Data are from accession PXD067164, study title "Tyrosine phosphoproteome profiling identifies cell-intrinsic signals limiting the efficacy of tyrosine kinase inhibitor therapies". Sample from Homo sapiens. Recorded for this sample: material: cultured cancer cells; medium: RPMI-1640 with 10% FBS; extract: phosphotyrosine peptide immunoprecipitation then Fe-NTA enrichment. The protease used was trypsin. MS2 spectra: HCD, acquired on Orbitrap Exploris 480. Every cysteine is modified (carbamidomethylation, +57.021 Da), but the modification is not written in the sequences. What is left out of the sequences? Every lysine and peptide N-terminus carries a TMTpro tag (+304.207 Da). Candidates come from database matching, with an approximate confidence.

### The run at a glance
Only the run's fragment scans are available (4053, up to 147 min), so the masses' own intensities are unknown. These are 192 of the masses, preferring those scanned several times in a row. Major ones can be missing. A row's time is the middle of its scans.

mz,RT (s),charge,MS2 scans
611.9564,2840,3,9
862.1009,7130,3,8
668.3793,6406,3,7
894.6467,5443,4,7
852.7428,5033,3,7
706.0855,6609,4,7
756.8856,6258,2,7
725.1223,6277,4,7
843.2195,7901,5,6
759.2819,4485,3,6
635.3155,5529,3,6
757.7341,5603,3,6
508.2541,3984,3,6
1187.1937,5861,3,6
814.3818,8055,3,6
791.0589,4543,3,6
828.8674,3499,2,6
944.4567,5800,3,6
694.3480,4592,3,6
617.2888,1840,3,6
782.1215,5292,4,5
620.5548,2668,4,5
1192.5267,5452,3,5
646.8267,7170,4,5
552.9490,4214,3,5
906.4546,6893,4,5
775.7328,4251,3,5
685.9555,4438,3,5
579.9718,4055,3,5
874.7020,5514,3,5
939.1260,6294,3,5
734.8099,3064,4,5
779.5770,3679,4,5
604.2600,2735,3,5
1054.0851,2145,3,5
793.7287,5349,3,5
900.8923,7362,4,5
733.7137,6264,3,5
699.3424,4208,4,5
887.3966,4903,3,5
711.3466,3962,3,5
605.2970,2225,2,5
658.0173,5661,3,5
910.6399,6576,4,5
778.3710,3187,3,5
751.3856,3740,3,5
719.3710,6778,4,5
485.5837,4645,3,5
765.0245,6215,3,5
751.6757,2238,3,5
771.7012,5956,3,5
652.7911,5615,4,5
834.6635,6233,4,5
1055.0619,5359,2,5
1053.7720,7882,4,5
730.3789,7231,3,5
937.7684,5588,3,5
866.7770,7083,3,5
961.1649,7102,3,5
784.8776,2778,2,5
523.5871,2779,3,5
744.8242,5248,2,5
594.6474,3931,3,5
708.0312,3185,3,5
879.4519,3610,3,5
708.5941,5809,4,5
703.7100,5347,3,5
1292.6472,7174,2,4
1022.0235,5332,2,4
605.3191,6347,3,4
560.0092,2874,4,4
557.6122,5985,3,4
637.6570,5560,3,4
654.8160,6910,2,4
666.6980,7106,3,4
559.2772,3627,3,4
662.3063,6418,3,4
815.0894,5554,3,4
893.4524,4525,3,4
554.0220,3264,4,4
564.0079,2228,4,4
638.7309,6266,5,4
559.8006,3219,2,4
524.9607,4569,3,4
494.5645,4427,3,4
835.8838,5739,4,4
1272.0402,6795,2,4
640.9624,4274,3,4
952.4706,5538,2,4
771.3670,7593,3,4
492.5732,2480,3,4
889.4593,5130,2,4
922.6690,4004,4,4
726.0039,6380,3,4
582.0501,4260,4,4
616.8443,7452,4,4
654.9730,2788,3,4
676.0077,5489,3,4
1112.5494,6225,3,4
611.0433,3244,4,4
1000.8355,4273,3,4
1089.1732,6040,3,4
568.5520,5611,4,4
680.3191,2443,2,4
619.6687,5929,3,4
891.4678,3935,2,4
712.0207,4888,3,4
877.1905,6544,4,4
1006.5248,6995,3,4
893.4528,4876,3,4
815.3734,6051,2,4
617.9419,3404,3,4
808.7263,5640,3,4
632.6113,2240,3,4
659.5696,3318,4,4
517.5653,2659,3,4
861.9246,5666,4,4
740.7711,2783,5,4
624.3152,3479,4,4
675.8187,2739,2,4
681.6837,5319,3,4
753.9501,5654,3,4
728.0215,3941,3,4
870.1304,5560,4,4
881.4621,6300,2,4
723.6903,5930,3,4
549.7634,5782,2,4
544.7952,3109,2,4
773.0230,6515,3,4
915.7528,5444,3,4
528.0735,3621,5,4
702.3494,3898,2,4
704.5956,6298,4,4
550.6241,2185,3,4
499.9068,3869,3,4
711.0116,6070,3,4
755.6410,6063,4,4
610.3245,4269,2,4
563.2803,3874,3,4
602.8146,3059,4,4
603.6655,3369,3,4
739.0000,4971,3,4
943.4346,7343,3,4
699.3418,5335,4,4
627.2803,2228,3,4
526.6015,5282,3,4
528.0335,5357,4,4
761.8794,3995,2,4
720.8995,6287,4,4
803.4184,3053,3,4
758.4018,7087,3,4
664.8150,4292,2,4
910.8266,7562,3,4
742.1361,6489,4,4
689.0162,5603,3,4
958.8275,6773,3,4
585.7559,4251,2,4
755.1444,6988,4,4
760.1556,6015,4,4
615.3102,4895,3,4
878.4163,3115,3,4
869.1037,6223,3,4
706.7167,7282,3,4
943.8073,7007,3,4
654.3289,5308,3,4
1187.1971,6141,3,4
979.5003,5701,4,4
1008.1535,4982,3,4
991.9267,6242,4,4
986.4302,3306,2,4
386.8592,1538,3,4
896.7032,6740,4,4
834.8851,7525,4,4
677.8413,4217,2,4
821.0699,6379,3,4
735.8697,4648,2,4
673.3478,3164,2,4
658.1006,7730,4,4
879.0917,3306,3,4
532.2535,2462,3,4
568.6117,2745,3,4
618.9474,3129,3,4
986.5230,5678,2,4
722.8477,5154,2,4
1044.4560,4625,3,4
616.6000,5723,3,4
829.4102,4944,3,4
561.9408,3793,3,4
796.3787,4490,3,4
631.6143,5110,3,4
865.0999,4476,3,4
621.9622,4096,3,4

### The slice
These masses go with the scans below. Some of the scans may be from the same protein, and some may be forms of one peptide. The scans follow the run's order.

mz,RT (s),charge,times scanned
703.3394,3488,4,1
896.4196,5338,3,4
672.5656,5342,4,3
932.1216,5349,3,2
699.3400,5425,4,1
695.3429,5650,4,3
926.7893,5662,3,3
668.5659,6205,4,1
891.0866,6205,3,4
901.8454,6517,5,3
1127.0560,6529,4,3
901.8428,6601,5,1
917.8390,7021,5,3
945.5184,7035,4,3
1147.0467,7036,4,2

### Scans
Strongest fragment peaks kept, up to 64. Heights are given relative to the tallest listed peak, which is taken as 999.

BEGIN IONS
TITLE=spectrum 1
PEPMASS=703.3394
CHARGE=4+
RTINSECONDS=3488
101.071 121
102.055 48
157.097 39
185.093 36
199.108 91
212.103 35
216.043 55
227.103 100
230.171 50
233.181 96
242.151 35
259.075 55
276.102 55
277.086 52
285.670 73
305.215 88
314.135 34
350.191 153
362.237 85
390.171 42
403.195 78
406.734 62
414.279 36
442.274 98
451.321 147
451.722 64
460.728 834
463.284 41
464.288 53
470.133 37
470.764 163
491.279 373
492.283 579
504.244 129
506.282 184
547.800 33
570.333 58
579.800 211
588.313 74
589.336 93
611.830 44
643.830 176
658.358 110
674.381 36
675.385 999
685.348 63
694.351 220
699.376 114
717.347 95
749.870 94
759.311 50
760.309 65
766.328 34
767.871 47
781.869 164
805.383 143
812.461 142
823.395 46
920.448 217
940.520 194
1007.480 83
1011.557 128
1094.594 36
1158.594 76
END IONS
Call: HQELQAM(+15.99)QM(+15.99)ELQSPEY(+79.97)K
Reliability: 0.99
Explained peaks: {"451.32": "y1+", "694.35": "y2+", "823.40": "y3+", "920.45": "y4+", "460.73": "y4++", "1007.48": "y5+", "504.24": "y5++", "442.27": "b1+", "570.33": "b2+", "285.67": "b2++", "699.38": "b3+", "350.19": "b3++", "812.46": "b4+", "406.73": "b4++", "940.52": "b5+", "470.76": "b5++", "1011.56": "b6+", "506.28": "b6++", "1158.59": "b7+", "579.80": "b7++", "643.83": "b8++", "717.35": "b9++", "781.87": "b10++", "805.38": "y3-H2O+", "403.20": "y3-H2O++", "451.72": "y4-H2O++", "1094.59": "b7-CH4SO+", "414.28": "a1+", "157.10": "internal SP-CO", "185.09": "internal SP", "199.11": "internal PE-CO", "227.10": "internal PE", "242.15": "internal LQ", "259.08": "internal M(+15.99)E-H2O", "276.10": "internal M(+15.99)Q", "277.09": "internal M(+15.99)E", "314.14": "internal SPE", "390.17": "internal M(+15.99)EL", "470.13": "internal PEY(+79.97)", "101.07": "immonium Q", "102.06": "immonium E", "216.04": "immonium Y(ph)", "305.22": "intact tag"}

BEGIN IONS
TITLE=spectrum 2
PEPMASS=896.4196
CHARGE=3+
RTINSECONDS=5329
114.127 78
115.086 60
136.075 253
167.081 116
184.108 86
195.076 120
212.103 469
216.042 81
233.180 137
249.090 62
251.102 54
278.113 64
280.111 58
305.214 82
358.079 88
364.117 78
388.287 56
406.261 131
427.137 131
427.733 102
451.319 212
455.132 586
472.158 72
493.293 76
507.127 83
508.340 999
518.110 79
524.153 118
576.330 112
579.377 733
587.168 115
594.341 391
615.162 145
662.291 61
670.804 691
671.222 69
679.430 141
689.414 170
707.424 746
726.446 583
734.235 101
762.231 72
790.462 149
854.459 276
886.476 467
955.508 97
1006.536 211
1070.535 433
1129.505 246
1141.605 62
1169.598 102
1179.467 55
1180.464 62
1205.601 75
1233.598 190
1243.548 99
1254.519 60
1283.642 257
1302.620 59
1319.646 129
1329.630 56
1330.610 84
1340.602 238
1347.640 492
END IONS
Call: TSTIM(+15.99)TDYNPNY(+79.97)CFAGK
Reliability: 0.99
Explained peaks: {"451.32": "y1+", "508.34": "y2+", "579.38": "y3+", "726.45": "y4+", "886.48": "y5+", "1129.51": "y6+", "1243.55": "y7+", "1340.60": "y8+", "670.80": "y8++", "406.26": "b1+", "493.29": "b2+", "594.34": "b3+", "707.42": "b4+", "854.46": "b5+", "955.51": "b6+", "1070.54": "b7+", "1233.60": "b8+", "1347.64": "b9+", "662.29": "y8-NH3++", "576.33": "b3-H2O+", "689.41": "b4-H2O+", "790.46": "b5-CH4SO+", "1006.54": "b7-CH4SO+", "1169.60": "b8-CH4SO+", "1283.64": "b9-CH4SO+", "1329.63": "b9-H2O+", "1330.61": "b9-NH3+", "679.43": "a4+", "1205.60": "a8+", "1319.65": "a9+", "184.11": "internal NP-CO", "212.10": "internal NP", "249.09": "internal M(+15.99)T", "278.11": "internal YN", "358.08": "internal NY(+79.97)", "364.12": "internal M(+15.99)TD", "455.13": "internal PNY(+79.97)", "518.11": "internal NY(+79.97)C", "615.16": "internal PNY(+79.97)C", "762.23": "internal PNY(+79.97)CF", "136.08": "immonium Y", "216.04": "immonium Y(ph)", "305.21": "intact tag"}

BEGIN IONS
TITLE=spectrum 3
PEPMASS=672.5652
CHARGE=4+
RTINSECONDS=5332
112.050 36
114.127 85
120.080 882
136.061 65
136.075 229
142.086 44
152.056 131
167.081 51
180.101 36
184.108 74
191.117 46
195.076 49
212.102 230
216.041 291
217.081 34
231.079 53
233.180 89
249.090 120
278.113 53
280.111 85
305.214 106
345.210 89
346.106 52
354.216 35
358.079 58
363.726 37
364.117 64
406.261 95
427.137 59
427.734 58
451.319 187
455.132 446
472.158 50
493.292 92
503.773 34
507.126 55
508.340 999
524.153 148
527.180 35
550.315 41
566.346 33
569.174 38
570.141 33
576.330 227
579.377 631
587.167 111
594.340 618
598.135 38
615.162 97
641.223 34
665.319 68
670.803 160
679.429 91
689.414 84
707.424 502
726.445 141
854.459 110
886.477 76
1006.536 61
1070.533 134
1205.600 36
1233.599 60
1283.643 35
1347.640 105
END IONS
The same neutral mass as scan 2, at another charge and at about the same time. The peaks in common include that scan's b8+, b9+, y1+, y2+, y3+, y4+, y5+ and y8++.
Call: TSTIM(+15.99)TDYNPNY(+79.97)CFAGK
Reliability: 0.99
Explained peaks: {"451.32": "y1+", "508.34": "y2+", "579.38": "y3+", "726.45": "y4+", "363.73": "y4++", "886.48": "y5+", "670.80": "y8++", "406.26": "b1+", "493.29": "b2+", "594.34": "b3+", "707.42": "b4+", "854.46": "b5+", "1070.53": "b7+", "1233.60": "b8+", "1347.64": "b9+", "576.33": "b3-H2O+", "689.41": "b4-H2O+", "1006.54": "b7-CH4SO+", "1283.64": "b9-CH4SO+", "566.35": "a3+", "679.43": "a4+", "1205.60": "a8+", "184.11": "internal NP-CO", "212.10": "internal NP", "217.08": "internal TD", "231.08": "internal M(+15.99)T-H2O", "249.09": "internal M(+15.99)T", "278.11": "internal YN", "346.11": "internal M(+15.99)TD-H2O", "358.08": "internal NY(+79.97)", "364.12": "internal M(+15.99)TD", "455.13": "internal PNY(+79.97)", "527.18": "internal M(+15.99)TDY", "569.17": "internal NPNY(+79.97)", "615.16": "internal PNY(+79.97)C", "120.08": "immonium F", "136.08": "immonium Y", "216.04": "immonium Y(ph)", "305.21": "intact tag"}

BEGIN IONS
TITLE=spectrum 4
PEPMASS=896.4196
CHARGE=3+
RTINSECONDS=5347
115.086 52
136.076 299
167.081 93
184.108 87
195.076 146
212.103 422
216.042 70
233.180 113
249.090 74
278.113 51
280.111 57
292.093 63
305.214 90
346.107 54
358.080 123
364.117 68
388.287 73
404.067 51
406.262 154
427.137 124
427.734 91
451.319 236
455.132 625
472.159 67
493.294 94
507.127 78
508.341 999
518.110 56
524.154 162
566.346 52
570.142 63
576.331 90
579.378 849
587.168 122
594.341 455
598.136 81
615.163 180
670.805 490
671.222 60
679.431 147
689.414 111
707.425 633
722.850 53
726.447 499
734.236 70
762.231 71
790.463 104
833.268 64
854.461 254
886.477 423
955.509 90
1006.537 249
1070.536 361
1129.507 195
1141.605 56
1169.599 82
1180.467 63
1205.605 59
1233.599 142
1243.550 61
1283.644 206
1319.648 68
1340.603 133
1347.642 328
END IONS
The same precursor as scan 2 and at about the same time. Recurring here: that scan's y2+, y3+, y4+, y5+, y6+, y7+, y8+ and y8++.
Call: TSTIM(+15.99)TDYNPNY(+79.97)CFAGK
Reliability: 0.99
Explained peaks: {"451.32": "y1+", "508.34": "y2+", "579.38": "y3+", "726.45": "y4+", "886.48": "y5+", "1129.51": "y6+", "1243.55": "y7+", "1340.60": "y8+", "670.81": "y8++", "406.26": "b1+", "493.29": "b2+", "594.34": "b3+", "707.43": "b4+", "854.46": "b5+", "955.51": "b6+", "1070.54": "b7+", "1233.60": "b8+", "1347.64": "b9+", "576.33": "b3-H2O+", "689.41": "b4-H2O+", "790.46": "b5-CH4SO+", "1006.54": "b7-CH4SO+", "1169.60": "b8-CH4SO+", "1283.64": "b9-CH4SO+", "566.35": "a3+", "679.43": "a4+", "1205.61": "a8+", "1319.65": "a9+", "184.11": "internal NP-CO", "212.10": "internal NP", "249.09": "internal M(+15.99)T", "278.11": "internal YN", "346.11": "internal M(+15.99)TD-H2O", "358.08": "internal NY(+79.97)", "364.12": "internal M(+15.99)TD", "404.07": "internal Y(+79.97)C", "455.13": "internal PNY(+79.97)", "518.11": "internal NY(+79.97)C", "615.16": "internal PNY(+79.97)C", "762.23": "internal PNY(+79.97)CF", "833.27": "internal PNY(+79.97)CFA", "136.08": "immonium Y", "216.04": "immonium Y(ph)", "305.21": "intact tag"}

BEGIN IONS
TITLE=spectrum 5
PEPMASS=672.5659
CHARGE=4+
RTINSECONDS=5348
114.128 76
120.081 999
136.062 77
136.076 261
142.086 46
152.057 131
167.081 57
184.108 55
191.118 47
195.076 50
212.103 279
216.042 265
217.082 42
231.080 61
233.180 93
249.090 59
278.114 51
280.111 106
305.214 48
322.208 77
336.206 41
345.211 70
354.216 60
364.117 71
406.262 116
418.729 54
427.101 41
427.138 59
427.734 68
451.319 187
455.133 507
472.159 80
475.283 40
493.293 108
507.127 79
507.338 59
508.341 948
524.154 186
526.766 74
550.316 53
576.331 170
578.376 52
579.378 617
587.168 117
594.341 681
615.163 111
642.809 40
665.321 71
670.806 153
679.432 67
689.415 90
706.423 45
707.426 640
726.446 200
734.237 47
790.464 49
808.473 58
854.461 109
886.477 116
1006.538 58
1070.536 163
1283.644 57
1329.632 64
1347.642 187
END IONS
The same neutral mass as scan 2, at another charge and at about the same time. Recurring here: that scan's b7+, b9+, y1+, y2+, y3+, y4+, y5+ and y8++.
Call: TSTIM(+15.99)TDYNPNY(+79.97)CFAGK
Reliability: 0.98
Explained peaks: {"451.32": "y1+", "508.34": "y2+", "579.38": "y3+", "726.45": "y4+", "886.48": "y5+", "670.81": "y8++", "406.26": "b1+", "493.29": "b2+", "594.34": "b3+", "707.43": "b4+", "854.46": "b5+", "1070.54": "b7+", "1347.64": "b9+", "475.28": "b2-H2O+", "576.33": "b3-H2O+", "689.42": "b4-H2O+", "790.46": "b5-CH4SO+", "1006.54": "b7-CH4SO+", "1283.64": "b9-CH4SO+", "1329.63": "b9-H2O+", "679.43": "a4+", "184.11": "internal NP-CO", "212.10": "internal NP", "217.08": "internal TD", "231.08": "internal M(+15.99)T-H2O", "249.09": "internal M(+15.99)T", "278.11": "internal YN", "364.12": "internal M(+15.99)TD", "455.13": "internal PNY(+79.97)", "615.16": "internal PNY(+79.97)C", "120.08": "immonium F", "136.08": "immonium Y", "216.04": "immonium Y(ph)", "305.21": "intact tag"}

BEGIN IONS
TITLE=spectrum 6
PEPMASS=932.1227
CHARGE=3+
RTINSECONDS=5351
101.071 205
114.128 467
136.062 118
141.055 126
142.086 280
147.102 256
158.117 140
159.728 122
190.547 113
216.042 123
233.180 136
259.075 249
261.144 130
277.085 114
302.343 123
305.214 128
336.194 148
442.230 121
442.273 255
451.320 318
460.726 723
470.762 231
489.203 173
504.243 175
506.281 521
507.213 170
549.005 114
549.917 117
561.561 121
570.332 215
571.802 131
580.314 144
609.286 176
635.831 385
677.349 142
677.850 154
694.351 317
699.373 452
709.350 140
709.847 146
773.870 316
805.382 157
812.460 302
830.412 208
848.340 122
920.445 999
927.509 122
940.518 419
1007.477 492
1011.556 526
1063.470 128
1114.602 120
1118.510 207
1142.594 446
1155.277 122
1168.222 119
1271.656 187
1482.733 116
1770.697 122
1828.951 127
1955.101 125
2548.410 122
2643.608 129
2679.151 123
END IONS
Relative to scan 1, the neutral mass is about 15.98 Da lighter. The peaks in common include scan 1's b6+, b6++, y1+, y2+, y4+, y4++, y5+ and y5++. Moved by the same mass, divided by the ion's charge: scan 1's b7+ to 1142.59, b7++ to 571.80, b8++ to 635.83, b9++ to 709.35, b10++ to 773.87.
Call: HQELQAMQM(+15.99)ELQSPEY(+79.97)K
Reliability: 0.99
Explained peaks: {"451.32": "y1+", "694.35": "y2+", "920.45": "y4+", "460.73": "y4++", "1007.48": "y5+", "504.24": "y5++", "442.27": "b1+", "570.33": "b2+", "699.37": "b3+", "812.46": "b4+", "940.52": "b5+", "470.76": "b5++", "1011.56": "b6+", "506.28": "b6++", "1142.59": "b7+", "571.80": "b7++", "635.83": "b8++", "709.35": "b9++", "773.87": "b10++", "830.41": "b11++", "805.38": "y3-H2O+", "1118.51": "y6-NH3+", "1482.73": "b10-CH4SO+", "1114.60": "a7+", "259.08": "internal M(+15.99)E-H2O", "277.09": "internal M(+15.99)E", "442.23": "internal ELQA", "101.07": "immonium Q", "216.04": "immonium Y(ph)", "305.21": "intact tag", "709.85": "b9++ M+1"}

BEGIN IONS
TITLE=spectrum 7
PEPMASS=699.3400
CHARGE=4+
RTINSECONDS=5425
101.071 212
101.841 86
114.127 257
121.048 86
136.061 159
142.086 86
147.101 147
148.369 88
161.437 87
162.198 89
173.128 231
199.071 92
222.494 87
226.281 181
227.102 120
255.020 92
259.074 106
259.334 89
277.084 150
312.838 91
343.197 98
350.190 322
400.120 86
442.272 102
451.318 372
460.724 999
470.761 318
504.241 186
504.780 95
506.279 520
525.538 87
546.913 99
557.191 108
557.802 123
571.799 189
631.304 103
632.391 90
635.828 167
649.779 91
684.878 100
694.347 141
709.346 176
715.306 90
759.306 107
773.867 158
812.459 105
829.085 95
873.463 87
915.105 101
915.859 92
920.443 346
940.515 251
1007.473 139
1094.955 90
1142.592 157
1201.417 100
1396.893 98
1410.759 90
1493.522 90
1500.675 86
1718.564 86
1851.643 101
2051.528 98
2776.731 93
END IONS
The same neutral mass as scan 6, in a different charge state. Shared peaks include that scan's b9++, b10++, y1+, y2+, y4+, y4++, y5+ and y5++.
Call: HQELQAMQM(+15.99)ELQSPEY(+79.97)K
Reliability: 0.99
Explained peaks: {"451.32": "y1+", "694.35": "y2+", "920.44": "y4+", "460.72": "y4++", "1007.47": "y5+", "504.24": "y5++", "442.27": "b1+", "350.19": "b3++", "812.46": "b4+", "940.52": "b5+", "470.76": "b5++", "506.28": "b6++", "1142.59": "b7+", "571.80": "b7++", "635.83": "b8++", "709.35": "b9++", "773.87": "b10++", "227.10": "internal PE", "259.07": "internal M(+15.99)E-H2O", "277.08": "internal M(+15.99)E", "101.07": "immonium Q"}

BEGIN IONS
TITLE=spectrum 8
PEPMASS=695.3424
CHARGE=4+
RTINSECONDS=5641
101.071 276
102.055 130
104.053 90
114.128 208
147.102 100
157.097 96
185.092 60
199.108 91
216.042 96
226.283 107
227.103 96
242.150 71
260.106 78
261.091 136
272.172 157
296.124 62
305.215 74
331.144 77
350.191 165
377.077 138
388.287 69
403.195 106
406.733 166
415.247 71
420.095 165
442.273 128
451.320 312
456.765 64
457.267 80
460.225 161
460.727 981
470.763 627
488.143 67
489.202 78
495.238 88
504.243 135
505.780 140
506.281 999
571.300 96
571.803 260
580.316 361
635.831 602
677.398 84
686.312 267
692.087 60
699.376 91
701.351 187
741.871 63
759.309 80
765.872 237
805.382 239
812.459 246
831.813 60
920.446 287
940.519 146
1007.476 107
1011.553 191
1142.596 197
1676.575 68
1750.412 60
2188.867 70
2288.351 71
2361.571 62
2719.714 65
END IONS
Against scan 7, the neutral mass is about 15.99 Da lighter. The peaks in common include that scan's b7+, b7++, b8++, y1+, y4+, y4++, y5+ and y5++. Shifted by that mass, divided by the ion's charge: that scan's b9++ to 701.35, b10++ to 765.87.
Call: HQELQAMQMELQSPEY(+79.97)K
Reliability: 0.99
Explained peaks: {"451.32": "y1+", "920.45": "y4+", "460.73": "y4++", "1007.48": "y5+", "504.24": "y5++", "442.27": "b1+", "699.38": "b3+", "350.19": "b3++", "812.46": "b4+", "406.73": "b4++", "940.52": "b5+", "470.76": "b5++", "1011.55": "b6+", "506.28": "b6++", "1142.60": "b7+", "571.80": "b7++", "635.83": "b8++", "701.35": "b9++", "765.87": "b10++", "805.38": "y3-H2O+", "403.20": "y3-H2O++", "495.24": "y5-H2O++", "157.10": "internal SP-CO", "185.09": "internal SP", "199.11": "internal PE-CO", "227.10": "internal PE", "242.15": "internal LQ", "260.11": "internal MQ", "261.09": "internal ME", "331.14": "internal QAM", "101.07": "immonium Q", "102.06": "immonium E", "104.05": "immonium M", "216.04": "immonium Y(ph)", "305.22": "intact tag"}

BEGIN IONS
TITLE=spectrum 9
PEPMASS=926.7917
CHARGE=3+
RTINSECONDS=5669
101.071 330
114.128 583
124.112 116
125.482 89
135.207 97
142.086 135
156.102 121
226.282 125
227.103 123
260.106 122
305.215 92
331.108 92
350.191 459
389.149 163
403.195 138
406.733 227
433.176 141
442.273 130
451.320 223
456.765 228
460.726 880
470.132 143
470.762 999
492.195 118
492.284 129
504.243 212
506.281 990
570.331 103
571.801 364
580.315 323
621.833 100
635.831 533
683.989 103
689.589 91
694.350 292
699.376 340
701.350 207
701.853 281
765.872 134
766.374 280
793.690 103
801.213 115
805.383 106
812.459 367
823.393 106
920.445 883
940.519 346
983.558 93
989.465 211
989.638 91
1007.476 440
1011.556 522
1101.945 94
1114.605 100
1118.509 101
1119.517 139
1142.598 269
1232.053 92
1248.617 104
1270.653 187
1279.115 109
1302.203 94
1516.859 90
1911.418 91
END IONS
The same neutral mass as scan 8, in a different charge state and at about the same time. Recurring here: scan 8's b8++, b9++, b10++, y1+, y4+, y4++, y5+ and y5++.
Call: HQELQAMQMELQSPEY(+79.97)K
Reliability: 0.99
Explained peaks: {"451.32": "y1+", "694.35": "y2+", "823.39": "y3+", "920.45": "y4+", "460.73": "y4++", "1007.48": "y5+", "504.24": "y5++", "1248.62": "y7+", "442.27": "b1+", "570.33": "b2+", "699.38": "b3+", "350.19": "b3++", "812.46": "b4+", "406.73": "b4++", "940.52": "b5+", "470.76": "b5++", "1011.56": "b6+", "506.28": "b6++", "1142.60": "b7+", "571.80": "b7++", "1270.65": "b8+", "635.83": "b8++", "701.35": "b9++", "765.87": "b10++", "805.38": "y3-H2O+", "403.20": "y3-H2O++", "989.47": "y5-H2O+", "1118.51": "y6-NH3+", "983.56": "a6+", "1114.61": "a7+", "227.10": "internal PE", "260.11": "internal MQ", "389.15": "internal QME", "470.13": "internal PEY(+79.97)", "101.07": "immonium Q", "305.22": "intact tag", "701.85": "b9++ M+1", "1119.52": "y6-NH3+ M+1"}

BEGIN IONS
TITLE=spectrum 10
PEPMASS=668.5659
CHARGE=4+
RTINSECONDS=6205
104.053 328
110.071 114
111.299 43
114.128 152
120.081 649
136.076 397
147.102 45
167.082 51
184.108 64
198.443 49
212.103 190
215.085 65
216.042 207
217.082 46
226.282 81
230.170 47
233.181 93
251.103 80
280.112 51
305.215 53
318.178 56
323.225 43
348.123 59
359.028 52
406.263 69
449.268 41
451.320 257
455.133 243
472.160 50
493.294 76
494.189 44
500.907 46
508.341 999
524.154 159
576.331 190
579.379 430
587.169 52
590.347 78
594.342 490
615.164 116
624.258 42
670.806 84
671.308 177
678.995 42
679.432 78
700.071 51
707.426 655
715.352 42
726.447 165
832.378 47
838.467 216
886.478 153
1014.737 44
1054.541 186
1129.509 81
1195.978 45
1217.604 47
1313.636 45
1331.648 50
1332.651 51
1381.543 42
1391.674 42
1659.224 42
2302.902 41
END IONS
Relative to scan 3, this peptide measures about 16.00 Da lighter. Shared peaks include that scan's b3+, b4+, y1+, y2+, y3+, y4+, y5+ and y8++. Moved by the same mass: that scan's b5+ to 838.47, b7+ to 1054.54, b8+ to 1217.60, b9+ to 1331.65.
Call: TSTIMTDYNPNY(+79.97)CFAGK
Reliability: 0.99
Explained peaks: {"451.32": "y1+", "508.34": "y2+", "579.38": "y3+", "726.45": "y4+", "886.48": "y5+", "1129.51": "y6+", "670.81": "y8++", "406.26": "b1+", "493.29": "b2+", "594.34": "b3+", "707.43": "b4+", "838.47": "b5+", "1054.54": "b7+", "1217.60": "b8+", "1331.65": "b9+", "576.33": "b3-H2O+", "1313.64": "b9-H2O+", "679.43": "a4+", "184.11": "internal NP-CO", "212.10": "internal NP", "217.08": "internal TD", "348.12": "internal MTD", "455.13": "internal PNY(+79.97)", "494.19": "internal TDYN", "615.16": "internal PNY(+79.97)C", "104.05": "immonium M", "120.08": "immonium F", "136.08": "immonium Y", "216.04": "immonium Y(ph)", "305.22": "intact tag", "1332.65": "b9+ M+1"}

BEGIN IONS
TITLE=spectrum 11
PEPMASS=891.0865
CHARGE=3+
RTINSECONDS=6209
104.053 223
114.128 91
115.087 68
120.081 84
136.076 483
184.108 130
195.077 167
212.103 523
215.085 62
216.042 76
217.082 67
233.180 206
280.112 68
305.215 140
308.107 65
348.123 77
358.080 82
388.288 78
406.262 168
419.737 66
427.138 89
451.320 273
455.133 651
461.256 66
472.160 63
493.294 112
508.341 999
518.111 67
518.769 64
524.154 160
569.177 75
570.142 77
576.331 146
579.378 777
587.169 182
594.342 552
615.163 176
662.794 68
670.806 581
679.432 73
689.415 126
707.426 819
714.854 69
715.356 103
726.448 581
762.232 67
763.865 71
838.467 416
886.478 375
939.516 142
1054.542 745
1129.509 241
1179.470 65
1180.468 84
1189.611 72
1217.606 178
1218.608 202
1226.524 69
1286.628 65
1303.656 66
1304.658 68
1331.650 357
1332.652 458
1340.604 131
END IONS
The same neutral mass as scan 10, in a different charge state and at about the same time. Shared peaks include that scan's b9+, y1+, y2+, y3+, y4+, y5+, y6+ and y8++.
Call: TSTIMTDYNPNY(+79.97)CFAGK
Reliability: 0.99
Explained peaks: {"451.32": "y1+", "508.34": "y2+", "579.38": "y3+", "726.45": "y4+", "886.48": "y5+", "1129.51": "y6+", "1340.60": "y8+", "670.81": "y8++", "406.26": "b1+", "493.29": "b2+", "594.34": "b3+", "707.43": "b4+", "838.47": "b5+", "939.52": "b6+", "1054.54": "b7+", "1217.61": "b8+", "1331.65": "b9+", "1226.52": "y7-NH3+", "576.33": "b3-H2O+", "689.42": "b4-H2O+", "679.43": "a4+", "1189.61": "a8+", "1303.66": "a9+", "184.11": "internal NP-CO", "212.10": "internal NP", "217.08": "internal TD", "280.11": "internal CF-CO", "308.11": "internal CF", "348.12": "internal MTD", "358.08": "internal NY(+79.97)", "455.13": "internal PNY(+79.97)", "518.11": "internal NY(+79.97)C", "569.18": "internal NPNY(+79.97)", "615.16": "internal PNY(+79.97)C", "762.23": "internal PNY(+79.97)CF", "104.05": "immonium M", "120.08": "immonium F", "136.08": "immonium Y", "216.04": "immonium Y(ph)", "305.22": "intact tag", "1218.61": "b8+ M+1", "1304.66": "a9+ M+1", "1332.65": "b9+ M+1"}

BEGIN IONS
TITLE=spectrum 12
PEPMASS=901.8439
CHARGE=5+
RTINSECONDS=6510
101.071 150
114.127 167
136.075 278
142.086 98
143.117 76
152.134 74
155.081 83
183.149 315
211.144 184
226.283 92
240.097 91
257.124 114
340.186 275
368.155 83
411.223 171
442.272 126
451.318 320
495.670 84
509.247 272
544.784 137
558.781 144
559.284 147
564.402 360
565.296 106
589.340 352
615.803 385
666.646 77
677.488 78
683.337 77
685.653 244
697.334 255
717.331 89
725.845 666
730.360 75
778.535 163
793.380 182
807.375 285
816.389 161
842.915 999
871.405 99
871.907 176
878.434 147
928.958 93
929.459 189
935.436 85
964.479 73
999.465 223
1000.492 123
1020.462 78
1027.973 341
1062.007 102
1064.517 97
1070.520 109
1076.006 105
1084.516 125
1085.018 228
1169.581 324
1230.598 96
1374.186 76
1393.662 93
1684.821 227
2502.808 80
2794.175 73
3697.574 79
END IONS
Call: HFPCGNVNYGYQQQGLPLEAATAPGAGHY(+79.97)EDTILK
Reliability: 0.99
Explained peaks: {"451.32": "y1+", "564.40": "y2+", "677.49": "y3+", "778.54": "y4+", "730.36": "y9++", "1684.82": "y12+", "842.92": "y12++", "878.43": "y13++", "928.96": "y14++", "964.48": "y15++", "1064.52": "y17++", "1169.58": "y19++", "442.27": "b1+", "589.34": "b2+", "509.25": "b6++", "558.78": "b7++", "1230.60": "b8+", "615.80": "b8++", "1393.66": "b9+", "697.33": "b9++", "725.85": "b10++", "807.38": "b11++", "871.41": "b12++", "935.44": "b13++", "999.47": "b14++", "1027.97": "b15++", "1084.52": "b16++", "1374.19": "y23-NH3++", "717.33": "b10-NH3++", "1076.01": "b16-NH3++", "155.08": "internal PG", "183.15": "internal LP-CO", "211.14": "internal LP", "257.12": "internal QQ", "340.19": "internal PLE", "411.22": "internal PLEA", "101.07": "immonium Q", "136.08": "immonium Y", "559.28": "b7++ M+1", "871.91": "b12++ M+1", "929.46": "y14++ M+1", "1085.02": "b16++ M+1"}

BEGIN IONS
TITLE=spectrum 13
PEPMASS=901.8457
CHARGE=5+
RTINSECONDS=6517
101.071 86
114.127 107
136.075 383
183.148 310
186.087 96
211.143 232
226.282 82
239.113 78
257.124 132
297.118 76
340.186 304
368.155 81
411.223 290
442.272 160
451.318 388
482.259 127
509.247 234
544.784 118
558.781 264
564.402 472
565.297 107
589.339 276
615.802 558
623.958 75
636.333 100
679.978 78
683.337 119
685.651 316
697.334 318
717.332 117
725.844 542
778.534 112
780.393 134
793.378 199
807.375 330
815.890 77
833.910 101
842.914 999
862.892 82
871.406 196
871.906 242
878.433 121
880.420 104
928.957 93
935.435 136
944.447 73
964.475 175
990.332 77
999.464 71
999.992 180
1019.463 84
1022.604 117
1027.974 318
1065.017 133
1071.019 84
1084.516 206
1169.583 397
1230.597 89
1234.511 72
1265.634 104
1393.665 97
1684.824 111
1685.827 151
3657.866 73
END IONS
The same precursor as scan 12 and at about the same time. Shared peaks include scan 12's y2+, y4+, y12+, y12++, y13++, y14++, y15++ and y19++.
Call: HFPCGNVNYGYQQQGLPLEAATAPGAGHY(+79.97)EDTILK
Reliability: 0.99
Explained peaks: {"451.32": "y1+", "564.40": "y2+", "778.53": "y4+", "1022.60": "y6+", "1265.63": "y7+", "1684.82": "y12+", "842.91": "y12++", "878.43": "y13++", "928.96": "y14++", "964.48": "y15++", "999.99": "y16++", "1169.58": "y19++", "442.27": "b1+", "589.34": "b2+", "509.25": "b6++", "558.78": "b7++", "1230.60": "b8+", "615.80": "b8++", "1393.67": "b9+", "697.33": "b9++", "725.84": "b10++", "807.38": "b11++", "871.41": "b12++", "935.44": "b13++", "999.46": "b14++", "1027.97": "b15++", "1084.52": "b16++", "833.91": "y12-H2O++", "717.33": "b10-NH3++", "862.89": "b12-NH3++", "1019.46": "b15-NH3++", "183.15": "internal LP-CO", "186.09": "internal QG", "211.14": "internal LP", "257.12": "internal QQ", "340.19": "internal PLE", "411.22": "internal PLEA", "482.26": "internal PLEAA", "101.07": "immonium Q", "136.08": "immonium Y", "871.91": "b12++ M+1", "1685.83": "y12+ M+1"}

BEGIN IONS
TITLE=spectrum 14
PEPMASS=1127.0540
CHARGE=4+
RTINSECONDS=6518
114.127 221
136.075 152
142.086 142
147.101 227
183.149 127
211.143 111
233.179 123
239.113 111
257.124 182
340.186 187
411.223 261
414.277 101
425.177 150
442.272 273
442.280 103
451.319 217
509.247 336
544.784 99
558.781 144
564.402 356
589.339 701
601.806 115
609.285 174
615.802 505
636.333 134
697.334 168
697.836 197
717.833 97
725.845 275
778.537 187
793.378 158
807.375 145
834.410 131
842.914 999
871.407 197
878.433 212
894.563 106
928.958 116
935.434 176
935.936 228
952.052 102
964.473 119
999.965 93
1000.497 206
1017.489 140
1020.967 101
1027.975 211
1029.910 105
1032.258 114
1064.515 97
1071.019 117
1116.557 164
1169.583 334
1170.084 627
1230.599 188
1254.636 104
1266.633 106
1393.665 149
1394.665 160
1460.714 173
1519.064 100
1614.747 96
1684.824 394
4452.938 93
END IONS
Same neutral mass as scan 12, at another charge and at about the same time. The peaks in common include that scan's y4+, y12+, y12++, y13++, y14++, y15++, y17++ and y19++.
Call: HFPCGNVNYGYQQQGLPLEAATAPGAGHY(+79.97)EDTILK
Reliability: 0.99
Explained peaks: {"451.32": "y1+", "564.40": "y2+", "778.54": "y4+", "1684.82": "y12+", "842.91": "y12++", "878.43": "y13++", "928.96": "y14++", "964.47": "y15++", "1064.52": "y17++", "1169.58": "y19++", "1254.64": "y21++", "442.27": "b1+", "589.34": "b2+", "1017.49": "b6+", "509.25": "b6++", "1116.56": "b7+", "558.78": "b7++", "1230.60": "b8+", "615.80": "b8++", "1393.67": "b9+", "697.33": "b9++", "725.85": "b10++", "807.38": "b11++", "871.41": "b12++", "935.43": "b13++", "1027.98": "b15++", "414.28": "a1+", "183.15": "internal LP-CO", "211.14": "internal LP", "257.12": "internal QQ", "340.19": "internal PLE", "411.22": "internal PLEA", "136.08": "immonium Y", "697.84": "b9++ M+1", "935.94": "b13++ M+1", "1170.08": "y19++ M+1", "1394.67": "b9+ M+1"}

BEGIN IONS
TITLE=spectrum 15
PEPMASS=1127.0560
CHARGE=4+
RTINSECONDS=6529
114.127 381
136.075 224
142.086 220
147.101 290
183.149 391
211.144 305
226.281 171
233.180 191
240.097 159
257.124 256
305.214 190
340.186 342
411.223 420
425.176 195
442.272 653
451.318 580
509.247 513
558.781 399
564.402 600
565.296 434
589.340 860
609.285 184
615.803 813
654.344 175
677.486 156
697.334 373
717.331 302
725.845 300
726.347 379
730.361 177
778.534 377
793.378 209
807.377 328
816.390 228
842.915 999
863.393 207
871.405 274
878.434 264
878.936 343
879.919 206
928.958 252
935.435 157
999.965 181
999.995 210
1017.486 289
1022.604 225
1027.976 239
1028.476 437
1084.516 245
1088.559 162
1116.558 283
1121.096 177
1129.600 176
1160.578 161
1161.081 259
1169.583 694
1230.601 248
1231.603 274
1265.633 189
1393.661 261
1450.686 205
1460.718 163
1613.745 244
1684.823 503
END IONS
The same neutral mass as scan 13, in a different charge state and at about the same time. Recurring here: that scan's y6+, y7+, y12+, y12++, y13++, y14++, y16++ and y19++.
Call: HFPCGNVNYGYQQQGLPLEAATAPGAGHY(+79.97)EDTILK
Reliability: 0.99
Explained peaks: {"451.32": "y1+", "564.40": "y2+", "677.49": "y3+", "778.53": "y4+", "1022.60": "y6+", "1265.63": "y7+", "730.36": "y9++", "1684.82": "y12+", "842.92": "y12++", "878.43": "y13++", "928.96": "y14++", "1000.00": "y16++", "1169.58": "y19++", "442.27": "b1+", "589.34": "b2+", "1017.49": "b6+", "509.25": "b6++", "1116.56": "b7+", "558.78": "b7++", "1230.60": "b8+", "615.80": "b8++", "1393.66": "b9+", "697.33": "b9++", "1450.69": "b10+", "725.85": "b10++", "1613.75": "b11+", "807.38": "b11++", "871.41": "b12++", "935.44": "b13++", "1027.98": "b15++", "1084.52": "b16++", "1160.58": "y19-H2O++", "1161.08": "y19-NH3++", "717.33": "b10-NH3++", "1088.56": "a7+", "183.15": "internal LP-CO", "211.14": "internal LP", "257.12": "internal QQ", "340.19": "internal PLE", "411.22": "internal PLEA", "136.08": "immonium Y", "305.21": "intact tag", "726.35": "b10++ M+1", "878.94": "y13++ M+1", "1028.48": "b15++ M+1", "1231.60": "b8+ M+1"}

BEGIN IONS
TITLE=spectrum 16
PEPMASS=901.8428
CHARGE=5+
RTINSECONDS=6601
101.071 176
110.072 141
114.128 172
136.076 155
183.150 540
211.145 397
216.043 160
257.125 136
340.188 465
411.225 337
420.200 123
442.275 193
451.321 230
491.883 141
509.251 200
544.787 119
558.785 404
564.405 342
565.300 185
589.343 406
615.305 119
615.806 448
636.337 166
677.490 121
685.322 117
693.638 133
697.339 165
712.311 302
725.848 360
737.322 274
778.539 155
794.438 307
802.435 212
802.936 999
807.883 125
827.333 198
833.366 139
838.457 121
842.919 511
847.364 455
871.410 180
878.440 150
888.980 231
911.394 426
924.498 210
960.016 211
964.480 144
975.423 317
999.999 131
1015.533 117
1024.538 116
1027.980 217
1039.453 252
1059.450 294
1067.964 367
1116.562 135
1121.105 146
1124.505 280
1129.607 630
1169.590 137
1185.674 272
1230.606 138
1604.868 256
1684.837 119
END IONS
Same precursor as scan 12, but 2 min later. A modification may sit on another residue here, which would move the fragments between the two sites. The peaks in common include scan 12's b8+, b8++, b9++, b10++, y1+, y2+, y3+ and y4+.
Call: HFPCGNVNYGY(+79.97)QQQGLPLEAATAPGAGHYEDTILK
Reliability: 0.90
Competing matches: HFPCGNVNY(+79.97)GYQQQGLPLEAATAPGAGHYEDTILK (0.05)
The fragments leave the site open.
Explained peaks (best match): {"451.32": "y1+", "564.41": "y2+", "677.49": "y3+", "778.54": "y4+", "1185.67": "y7+", "1604.87": "y12+", "802.94": "y12++", "838.46": "y13++", "888.98": "y14++", "924.50": "y15++", "960.02": "y16++", "1024.54": "y17++", "1129.61": "y19++", "442.28": "b1+", "589.34": "b2+", "509.25": "b6++", "1116.56": "b7+", "558.79": "b7++", "1230.61": "b8+", "615.81": "b8++", "697.34": "b9++", "725.85": "b10++", "847.36": "b11++", "911.39": "b12++", "975.42": "b13++", "1039.45": "b14++", "1067.96": "b15++", "1124.51": "b16++", "1015.53": "y17-H2O++", "1059.45": "b15-NH3++", "183.15": "internal LP-CO", "211.15": "internal LP", "257.13": "internal QQ", "340.19": "internal PLE", "411.23": "internal PLEA", "420.20": "internal PGAGH", "101.07": "immonium Q", "110.07": "immonium H", "136.08": "immonium Y", "216.04": "immonium Y(ph)"}

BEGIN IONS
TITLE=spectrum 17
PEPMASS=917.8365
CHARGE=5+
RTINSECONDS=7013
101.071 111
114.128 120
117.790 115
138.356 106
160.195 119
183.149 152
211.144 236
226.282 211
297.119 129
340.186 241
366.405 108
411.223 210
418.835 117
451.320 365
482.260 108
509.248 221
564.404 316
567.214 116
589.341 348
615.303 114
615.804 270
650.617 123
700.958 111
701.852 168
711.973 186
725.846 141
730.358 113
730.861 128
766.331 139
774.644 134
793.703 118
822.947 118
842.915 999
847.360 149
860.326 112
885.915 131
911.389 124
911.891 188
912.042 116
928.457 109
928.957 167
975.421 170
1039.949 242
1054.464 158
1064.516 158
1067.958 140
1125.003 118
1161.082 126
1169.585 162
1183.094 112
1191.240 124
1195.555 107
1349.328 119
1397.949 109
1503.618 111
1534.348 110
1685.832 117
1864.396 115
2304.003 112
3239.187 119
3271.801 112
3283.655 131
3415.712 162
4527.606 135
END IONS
Compared with scan 15, this peptide measures about 79.95 Da heavier. Shared peaks include that scan's b8++, b10++, y1+, y2+, y9++, y12++, y14++ and y19++. Moved by the same mass, divided by the ion's charge: scan 15's b11++ to 847.36, b12++ to 911.39, b13++ to 975.42, b15++ to 1067.96.
Call: HFPCGNVNYGY(+79.97)QQQGLPLEAATAPGAGHY(+79.97)EDTILK
Reliability: 0.80
Competing matches: HFPCGNVNY(+79.97)GYQQQGLPLEAATAPGAGHY(+79.97)EDTILK (0.10)
The fragments leave the site open.
Explained peaks (best match): {"451.32": "y1+", "564.40": "y2+", "701.85": "y8++", "730.36": "y9++", "842.92": "y12++", "928.96": "y14++", "1064.52": "y17++", "1169.59": "y19++", "589.34": "b2+", "509.25": "b6++", "615.80": "b8++", "725.85": "b10++", "847.36": "b11++", "911.39": "b12++", "975.42": "b13++", "1067.96": "b15++", "1161.08": "y19-NH3++", "340.19": "internal PLE", "411.22": "internal PLEA", "482.26": "internal PLEAA", "101.07": "immonium Q", "730.86": "y9++ M+1", "911.89": "b12++ M+1"}

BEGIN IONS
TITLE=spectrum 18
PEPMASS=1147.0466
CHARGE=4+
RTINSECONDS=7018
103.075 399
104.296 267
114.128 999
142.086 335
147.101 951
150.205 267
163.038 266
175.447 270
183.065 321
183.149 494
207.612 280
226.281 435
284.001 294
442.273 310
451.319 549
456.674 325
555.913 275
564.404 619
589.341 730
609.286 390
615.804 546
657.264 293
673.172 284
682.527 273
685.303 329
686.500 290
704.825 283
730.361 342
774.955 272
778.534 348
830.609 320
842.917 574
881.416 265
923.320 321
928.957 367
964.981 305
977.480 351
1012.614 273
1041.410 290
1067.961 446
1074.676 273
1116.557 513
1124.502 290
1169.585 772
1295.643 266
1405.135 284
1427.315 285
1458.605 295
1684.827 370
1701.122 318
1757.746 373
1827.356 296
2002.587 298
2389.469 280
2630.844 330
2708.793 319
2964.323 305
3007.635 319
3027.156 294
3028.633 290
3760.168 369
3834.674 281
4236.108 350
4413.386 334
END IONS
Call: HFPCGNVNYGY(+79.97)QQQGLPLEAATAPGAGHY(+79.97)EDTILK
Reliability: 0.45
Competing matches: HFPCGNVNY(+79.97)GYQQQGLPLEAATAPGAGHY(+79.97)EDTILK (0.45)
The fragments leave the site open.
Explained peaks (best match): {"451.32": "y1+", "564.40": "y2+", "778.53": "y4+", "730.36": "y9++", "1684.83": "y12+", "842.92": "y12++", "928.96": "y14++", "1169.59": "y19++", "442.27": "b1+", "589.34": "b2+", "1116.56": "b7+", "615.80": "b8++", "1067.96": "b15++", "1124.50": "b16++"}

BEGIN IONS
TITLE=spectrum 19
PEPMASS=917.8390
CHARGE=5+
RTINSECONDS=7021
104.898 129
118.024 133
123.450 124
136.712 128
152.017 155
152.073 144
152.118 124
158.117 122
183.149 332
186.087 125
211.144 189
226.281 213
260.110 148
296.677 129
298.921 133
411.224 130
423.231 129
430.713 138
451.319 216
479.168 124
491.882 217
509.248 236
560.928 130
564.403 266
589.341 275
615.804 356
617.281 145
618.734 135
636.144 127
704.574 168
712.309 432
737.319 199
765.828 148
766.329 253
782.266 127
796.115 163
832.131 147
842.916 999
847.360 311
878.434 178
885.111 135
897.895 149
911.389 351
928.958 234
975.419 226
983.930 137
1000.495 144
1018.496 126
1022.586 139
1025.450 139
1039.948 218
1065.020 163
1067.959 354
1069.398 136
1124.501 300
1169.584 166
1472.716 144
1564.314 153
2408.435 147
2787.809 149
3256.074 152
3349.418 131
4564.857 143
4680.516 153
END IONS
Compared with scan 15, this peptide measures about 79.96 Da heavier. The peaks in common include that scan's b6++, b8++, y1+, y2+, y12++, y13++, y14++ and y19++. Shifted by that mass, divided by the ion's charge: that scan's b9++ to 737.32, b10++ to 765.83, b11++ to 847.36, b12++ to 911.39, b13++ to 975.42.
Call: HFPCGNVNY(+79.97)GYQQQGLPLEAATAPGAGHY(+79.97)EDTILK
Reliability: 0.90
Explained peaks: {"451.32": "y1+", "564.40": "y2+", "842.92": "y12++", "878.43": "y13++", "928.96": "y14++", "1169.58": "y19++", "589.34": "b2+", "509.25": "b6++", "615.80": "b8++", "737.32": "b9++", "765.83": "b10++", "847.36": "b11++", "911.39": "b12++", "975.42": "b13++", "1067.96": "b15++", "1124.50": "b16++", "183.15": "internal LP-CO", "186.09": "internal QG", "211.14": "internal LP", "411.22": "internal PLEA", "766.33": "b10++ M+1"}

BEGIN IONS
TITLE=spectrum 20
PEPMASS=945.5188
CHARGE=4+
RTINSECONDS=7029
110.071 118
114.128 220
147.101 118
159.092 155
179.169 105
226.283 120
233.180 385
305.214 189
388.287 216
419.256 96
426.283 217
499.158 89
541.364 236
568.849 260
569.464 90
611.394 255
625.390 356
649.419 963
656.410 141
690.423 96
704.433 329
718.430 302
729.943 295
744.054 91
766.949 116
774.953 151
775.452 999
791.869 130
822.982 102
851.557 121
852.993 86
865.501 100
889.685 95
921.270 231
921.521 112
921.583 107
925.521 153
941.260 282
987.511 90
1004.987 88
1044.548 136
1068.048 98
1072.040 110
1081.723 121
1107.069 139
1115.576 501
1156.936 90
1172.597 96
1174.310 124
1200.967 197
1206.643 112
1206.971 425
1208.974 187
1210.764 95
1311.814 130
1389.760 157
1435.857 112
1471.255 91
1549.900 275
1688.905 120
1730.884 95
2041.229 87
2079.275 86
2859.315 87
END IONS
Call: NKPTSLWNPTY(+79.97)GSWFTEKPTK
Reliability: 0.95
Explained peaks: {"649.42": "y3+", "1081.72": "y4+", "541.36": "y4++", "1210.76": "y5+", "1311.81": "y6+", "656.41": "y6++", "729.94": "y7++", "822.98": "y8++", "1115.58": "y13++", "744.05": "y13+++", "1172.60": "y14++", "419.26": "b1+", "851.56": "b2+", "426.28": "b2++", "568.85": "b5++", "625.39": "b6++", "1435.86": "b7+", "718.43": "b7++", "1549.90": "b8+", "775.45": "b8++", "1068.05": "b13++", "1107.07": "y13-NH3++", "865.50": "b10-H2O++", "987.51": "b11-NH3++", "941.26": "p-NH3++++", "499.16": "internal PTY(+79.97)G", "159.09": "immonium W", "305.21": "intact tag"}

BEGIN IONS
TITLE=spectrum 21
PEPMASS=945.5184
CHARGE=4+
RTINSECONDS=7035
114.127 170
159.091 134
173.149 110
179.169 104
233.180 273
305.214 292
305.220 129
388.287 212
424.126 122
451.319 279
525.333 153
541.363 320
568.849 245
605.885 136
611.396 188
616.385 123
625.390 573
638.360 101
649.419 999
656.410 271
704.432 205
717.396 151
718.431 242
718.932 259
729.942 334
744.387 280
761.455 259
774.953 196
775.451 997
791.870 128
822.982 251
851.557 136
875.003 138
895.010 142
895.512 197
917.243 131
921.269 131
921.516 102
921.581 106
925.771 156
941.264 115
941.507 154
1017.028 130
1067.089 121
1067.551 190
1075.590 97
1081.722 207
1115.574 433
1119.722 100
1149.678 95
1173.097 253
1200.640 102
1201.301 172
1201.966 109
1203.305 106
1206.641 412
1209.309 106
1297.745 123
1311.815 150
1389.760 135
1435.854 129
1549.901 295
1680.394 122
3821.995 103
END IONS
Same precursor as scan 20 and at about the same time. The peaks in common include that scan's y3+, y4+, y4++, y6+, y6++, y7++, y8++ and y13++.
Call: NKPTSLWNPTY(+79.97)GSWFTEKPTK
Reliability: 0.95
Explained peaks: {"451.32": "y1+", "649.42": "y3+", "1081.72": "y4+", "541.36": "y4++", "605.89": "y5++", "1311.82": "y6+", "656.41": "y6++", "729.94": "y7++", "822.98": "y8++", "895.01": "y10++", "1115.57": "y13++", "851.56": "b2+", "525.33": "b4++", "568.85": "b5++", "625.39": "b6++", "1435.85": "b7+", "718.43": "b7++", "1549.90": "b8+", "775.45": "b8++", "616.39": "b6-H2O++", "941.26": "p-NH3++++", "159.09": "immonium W", "305.21": "intact tag", "718.93": "b7++ M+1", "895.51": "y10++ M+1", "941.51": "p-NH3++++ M+1"}

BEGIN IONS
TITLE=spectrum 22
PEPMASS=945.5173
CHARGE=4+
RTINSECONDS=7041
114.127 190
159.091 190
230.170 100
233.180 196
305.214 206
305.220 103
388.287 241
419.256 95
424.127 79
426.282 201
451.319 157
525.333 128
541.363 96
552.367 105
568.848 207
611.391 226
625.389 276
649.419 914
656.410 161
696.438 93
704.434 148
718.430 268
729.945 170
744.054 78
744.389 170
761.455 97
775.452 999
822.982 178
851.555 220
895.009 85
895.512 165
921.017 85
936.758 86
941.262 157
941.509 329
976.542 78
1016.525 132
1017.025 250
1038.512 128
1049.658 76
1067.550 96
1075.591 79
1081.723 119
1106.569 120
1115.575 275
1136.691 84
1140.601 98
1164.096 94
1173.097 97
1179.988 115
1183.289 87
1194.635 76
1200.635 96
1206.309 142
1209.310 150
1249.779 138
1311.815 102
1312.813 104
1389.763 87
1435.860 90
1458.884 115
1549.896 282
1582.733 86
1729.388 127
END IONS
Same precursor as scan 21 and at about the same time. Shared peaks include scan 21's y4+, y4++, y6+, y6++, y7++, y8++, y10++ and y13++.
Call: NKPTSLWNPTY(+79.97)GSWFTEKPTK
Reliability: 0.85
Competing matches: NKPTSLWNPT(+79.97)YGSWFTEKPTK (0.15)
The fragments leave the site open.
Explained peaks (best match): {"451.32": "y1+", "552.37": "y2+", "649.42": "y3+", "1081.72": "y4+", "541.36": "y4++", "1311.82": "y6+", "656.41": "y6++", "1458.88": "y7+", "729.95": "y7++", "822.98": "y8++", "895.01": "y10++", "1016.53": "y11++", "1115.58": "y13++", "744.05": "y13+++", "419.26": "b1+", "851.56": "b2+", "426.28": "b2++", "1049.66": "b4+", "525.33": "b4++", "1136.69": "b5+", "568.85": "b5++", "1249.78": "b6+", "625.39": "b6++", "1435.86": "b7+", "718.43": "b7++", "1549.90": "b8+", "775.45": "b8++", "1106.57": "y13-H2O++", "921.02": "p-H3PO4++++", "941.26": "p-NH3++++", "159.09": "immonium W", "305.21": "intact tag", "744.39": "y13+++ M+1", "895.51": "y10++ M+1", "941.51": "p-NH3++++ M+1", "1017.03": "y11++ M+1", "1312.81": "y6+ M+1"}

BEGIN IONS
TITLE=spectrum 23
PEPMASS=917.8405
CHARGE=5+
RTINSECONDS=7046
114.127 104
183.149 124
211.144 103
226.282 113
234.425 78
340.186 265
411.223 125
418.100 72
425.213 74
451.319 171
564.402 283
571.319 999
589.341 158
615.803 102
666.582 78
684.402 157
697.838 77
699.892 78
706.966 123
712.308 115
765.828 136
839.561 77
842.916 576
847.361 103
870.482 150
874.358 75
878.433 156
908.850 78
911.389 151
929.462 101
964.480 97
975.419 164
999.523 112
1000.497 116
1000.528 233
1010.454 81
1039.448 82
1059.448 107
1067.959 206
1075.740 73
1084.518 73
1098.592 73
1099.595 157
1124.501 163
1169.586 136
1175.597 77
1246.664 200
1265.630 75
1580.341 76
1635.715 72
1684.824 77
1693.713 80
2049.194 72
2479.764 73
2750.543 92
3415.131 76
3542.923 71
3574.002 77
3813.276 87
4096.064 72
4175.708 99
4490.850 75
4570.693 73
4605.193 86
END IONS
Same precursor as scan 19 and at about the same time. Recurring here: scan 19's b13++, b15++, b16++, y1+, y2+, y12++, y13++ and y19++.
Call: HFPCGNVNY(+79.97)GYQQQGLPLEAATAPGAGHY(+79.97)EDTILK
Reliability: 0.90
Explained peaks: {"451.32": "y1+", "564.40": "y2+", "1265.63": "y7+", "1684.82": "y12+", "842.92": "y12++", "878.43": "y13++", "964.48": "y15++", "1169.59": "y19++", "589.34": "b2+", "615.80": "b8++", "765.83": "b10++", "1693.71": "b11+", "847.36": "b11++", "911.39": "b12++", "975.42": "b13++", "1039.45": "b14++", "1067.96": "b15++", "1124.50": "b16++", "1059.45": "b15-NH3++", "340.19": "internal PLE", "411.22": "internal PLEA"}

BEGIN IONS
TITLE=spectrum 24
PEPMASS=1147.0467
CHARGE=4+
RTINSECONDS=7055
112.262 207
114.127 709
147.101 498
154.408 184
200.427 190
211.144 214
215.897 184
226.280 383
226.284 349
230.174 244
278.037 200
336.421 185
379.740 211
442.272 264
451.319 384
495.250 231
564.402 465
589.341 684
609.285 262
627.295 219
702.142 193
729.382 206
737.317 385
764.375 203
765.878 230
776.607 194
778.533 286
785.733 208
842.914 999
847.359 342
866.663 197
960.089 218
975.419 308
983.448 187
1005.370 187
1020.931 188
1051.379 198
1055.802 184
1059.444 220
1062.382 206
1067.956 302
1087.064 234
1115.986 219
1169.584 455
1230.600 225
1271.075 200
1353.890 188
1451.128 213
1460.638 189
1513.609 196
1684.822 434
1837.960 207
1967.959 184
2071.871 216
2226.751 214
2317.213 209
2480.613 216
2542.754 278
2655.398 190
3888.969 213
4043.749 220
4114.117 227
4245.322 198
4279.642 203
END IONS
The same neutral mass as scan 19, at another charge. The peaks in common include scan 19's b9++, b11++, b13++, b15++, y1+, y2+, y12++ and y19++.
Call: HFPCGNVNY(+79.97)GYQQQGLPLEAATAPGAGHY(+79.97)EDTILK
Reliability: 0.85
Explained peaks: {"451.32": "y1+", "564.40": "y2+", "778.53": "y4+", "765.88": "y10++", "1684.82": "y12+", "842.91": "y12++", "1169.58": "y19++", "442.27": "b1+", "589.34": "b2+", "1230.60": "b8+", "737.32": "b9++", "847.36": "b11++", "975.42": "b13++", "1067.96": "b15++", "1513.61": "b10-NH3+", "1059.44": "b15-NH3++", "1115.99": "b16-NH3++"}

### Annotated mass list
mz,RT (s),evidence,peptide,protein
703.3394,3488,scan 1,HQELQAM(+15.99)QM(+15.99)ELQSPEY(+79.97)K,ALK
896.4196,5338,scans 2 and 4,TSTIM(+15.99)TDYNPNY(+79.97)CFAGK,ALK
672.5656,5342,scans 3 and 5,TSTIM(+15.99)TDYNPNY(+79.97)CFAGK,ALK
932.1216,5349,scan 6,HQELQAMQM(+15.99)ELQSPEY(+79.97)K,ALK
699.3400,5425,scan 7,HQELQAMQM(+15.99)ELQSPEY(+79.97)K,ALK
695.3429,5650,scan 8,HQELQAMQMELQSPEY(+79.97)K,ALK
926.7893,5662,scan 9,HQELQAMQMELQSPEY(+79.97)K,ALK
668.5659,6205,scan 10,TSTIMTDYNPNY(+79.97)CFAGK,ALK
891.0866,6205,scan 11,TSTIMTDYNPNY(+79.97)CFAGK,ALK
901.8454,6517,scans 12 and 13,HFPCGNVNYGYQQQGLPLEAATAPGAGHY(+79.97)EDTILK,ALK
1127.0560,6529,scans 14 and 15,HFPCGNVNYGYQQQGLPLEAATAPGAGHY(+79.97)EDTILK,ALK
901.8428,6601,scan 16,HFPCGNVNYGY(+79.97)QQQGLPLEAATAPGAGHYEDTILK (site uncertain),ALK
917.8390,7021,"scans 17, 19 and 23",HFPCGNVNY(+79.97)GYQQQGLPLEAATAPGAGHY(+79.97)EDTILK,ALK
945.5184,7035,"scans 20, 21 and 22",NKPTSLWNPTY(+79.97)GSWFTEKPTK,ALK
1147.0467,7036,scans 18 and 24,HFPCGNVNY(+79.97)GYQQQGLPLEAATAPGAGHY(+79.97)EDTILK,ALK

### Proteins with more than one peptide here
- Scans 1, 2, 3, 4, 5, 6, 7, 8, 9, 10, 11, 12, 13, 14, 15, 16, 17, 18, 19, 20, 21, 22, 23 and 24: 4 peptides of ALK tyrosine kinase receptor (ALK, Q9UM73). These scans cover residues 1063-1079, 1085-1101, 1497-1517 and 1576-1610 of its 1620 residues.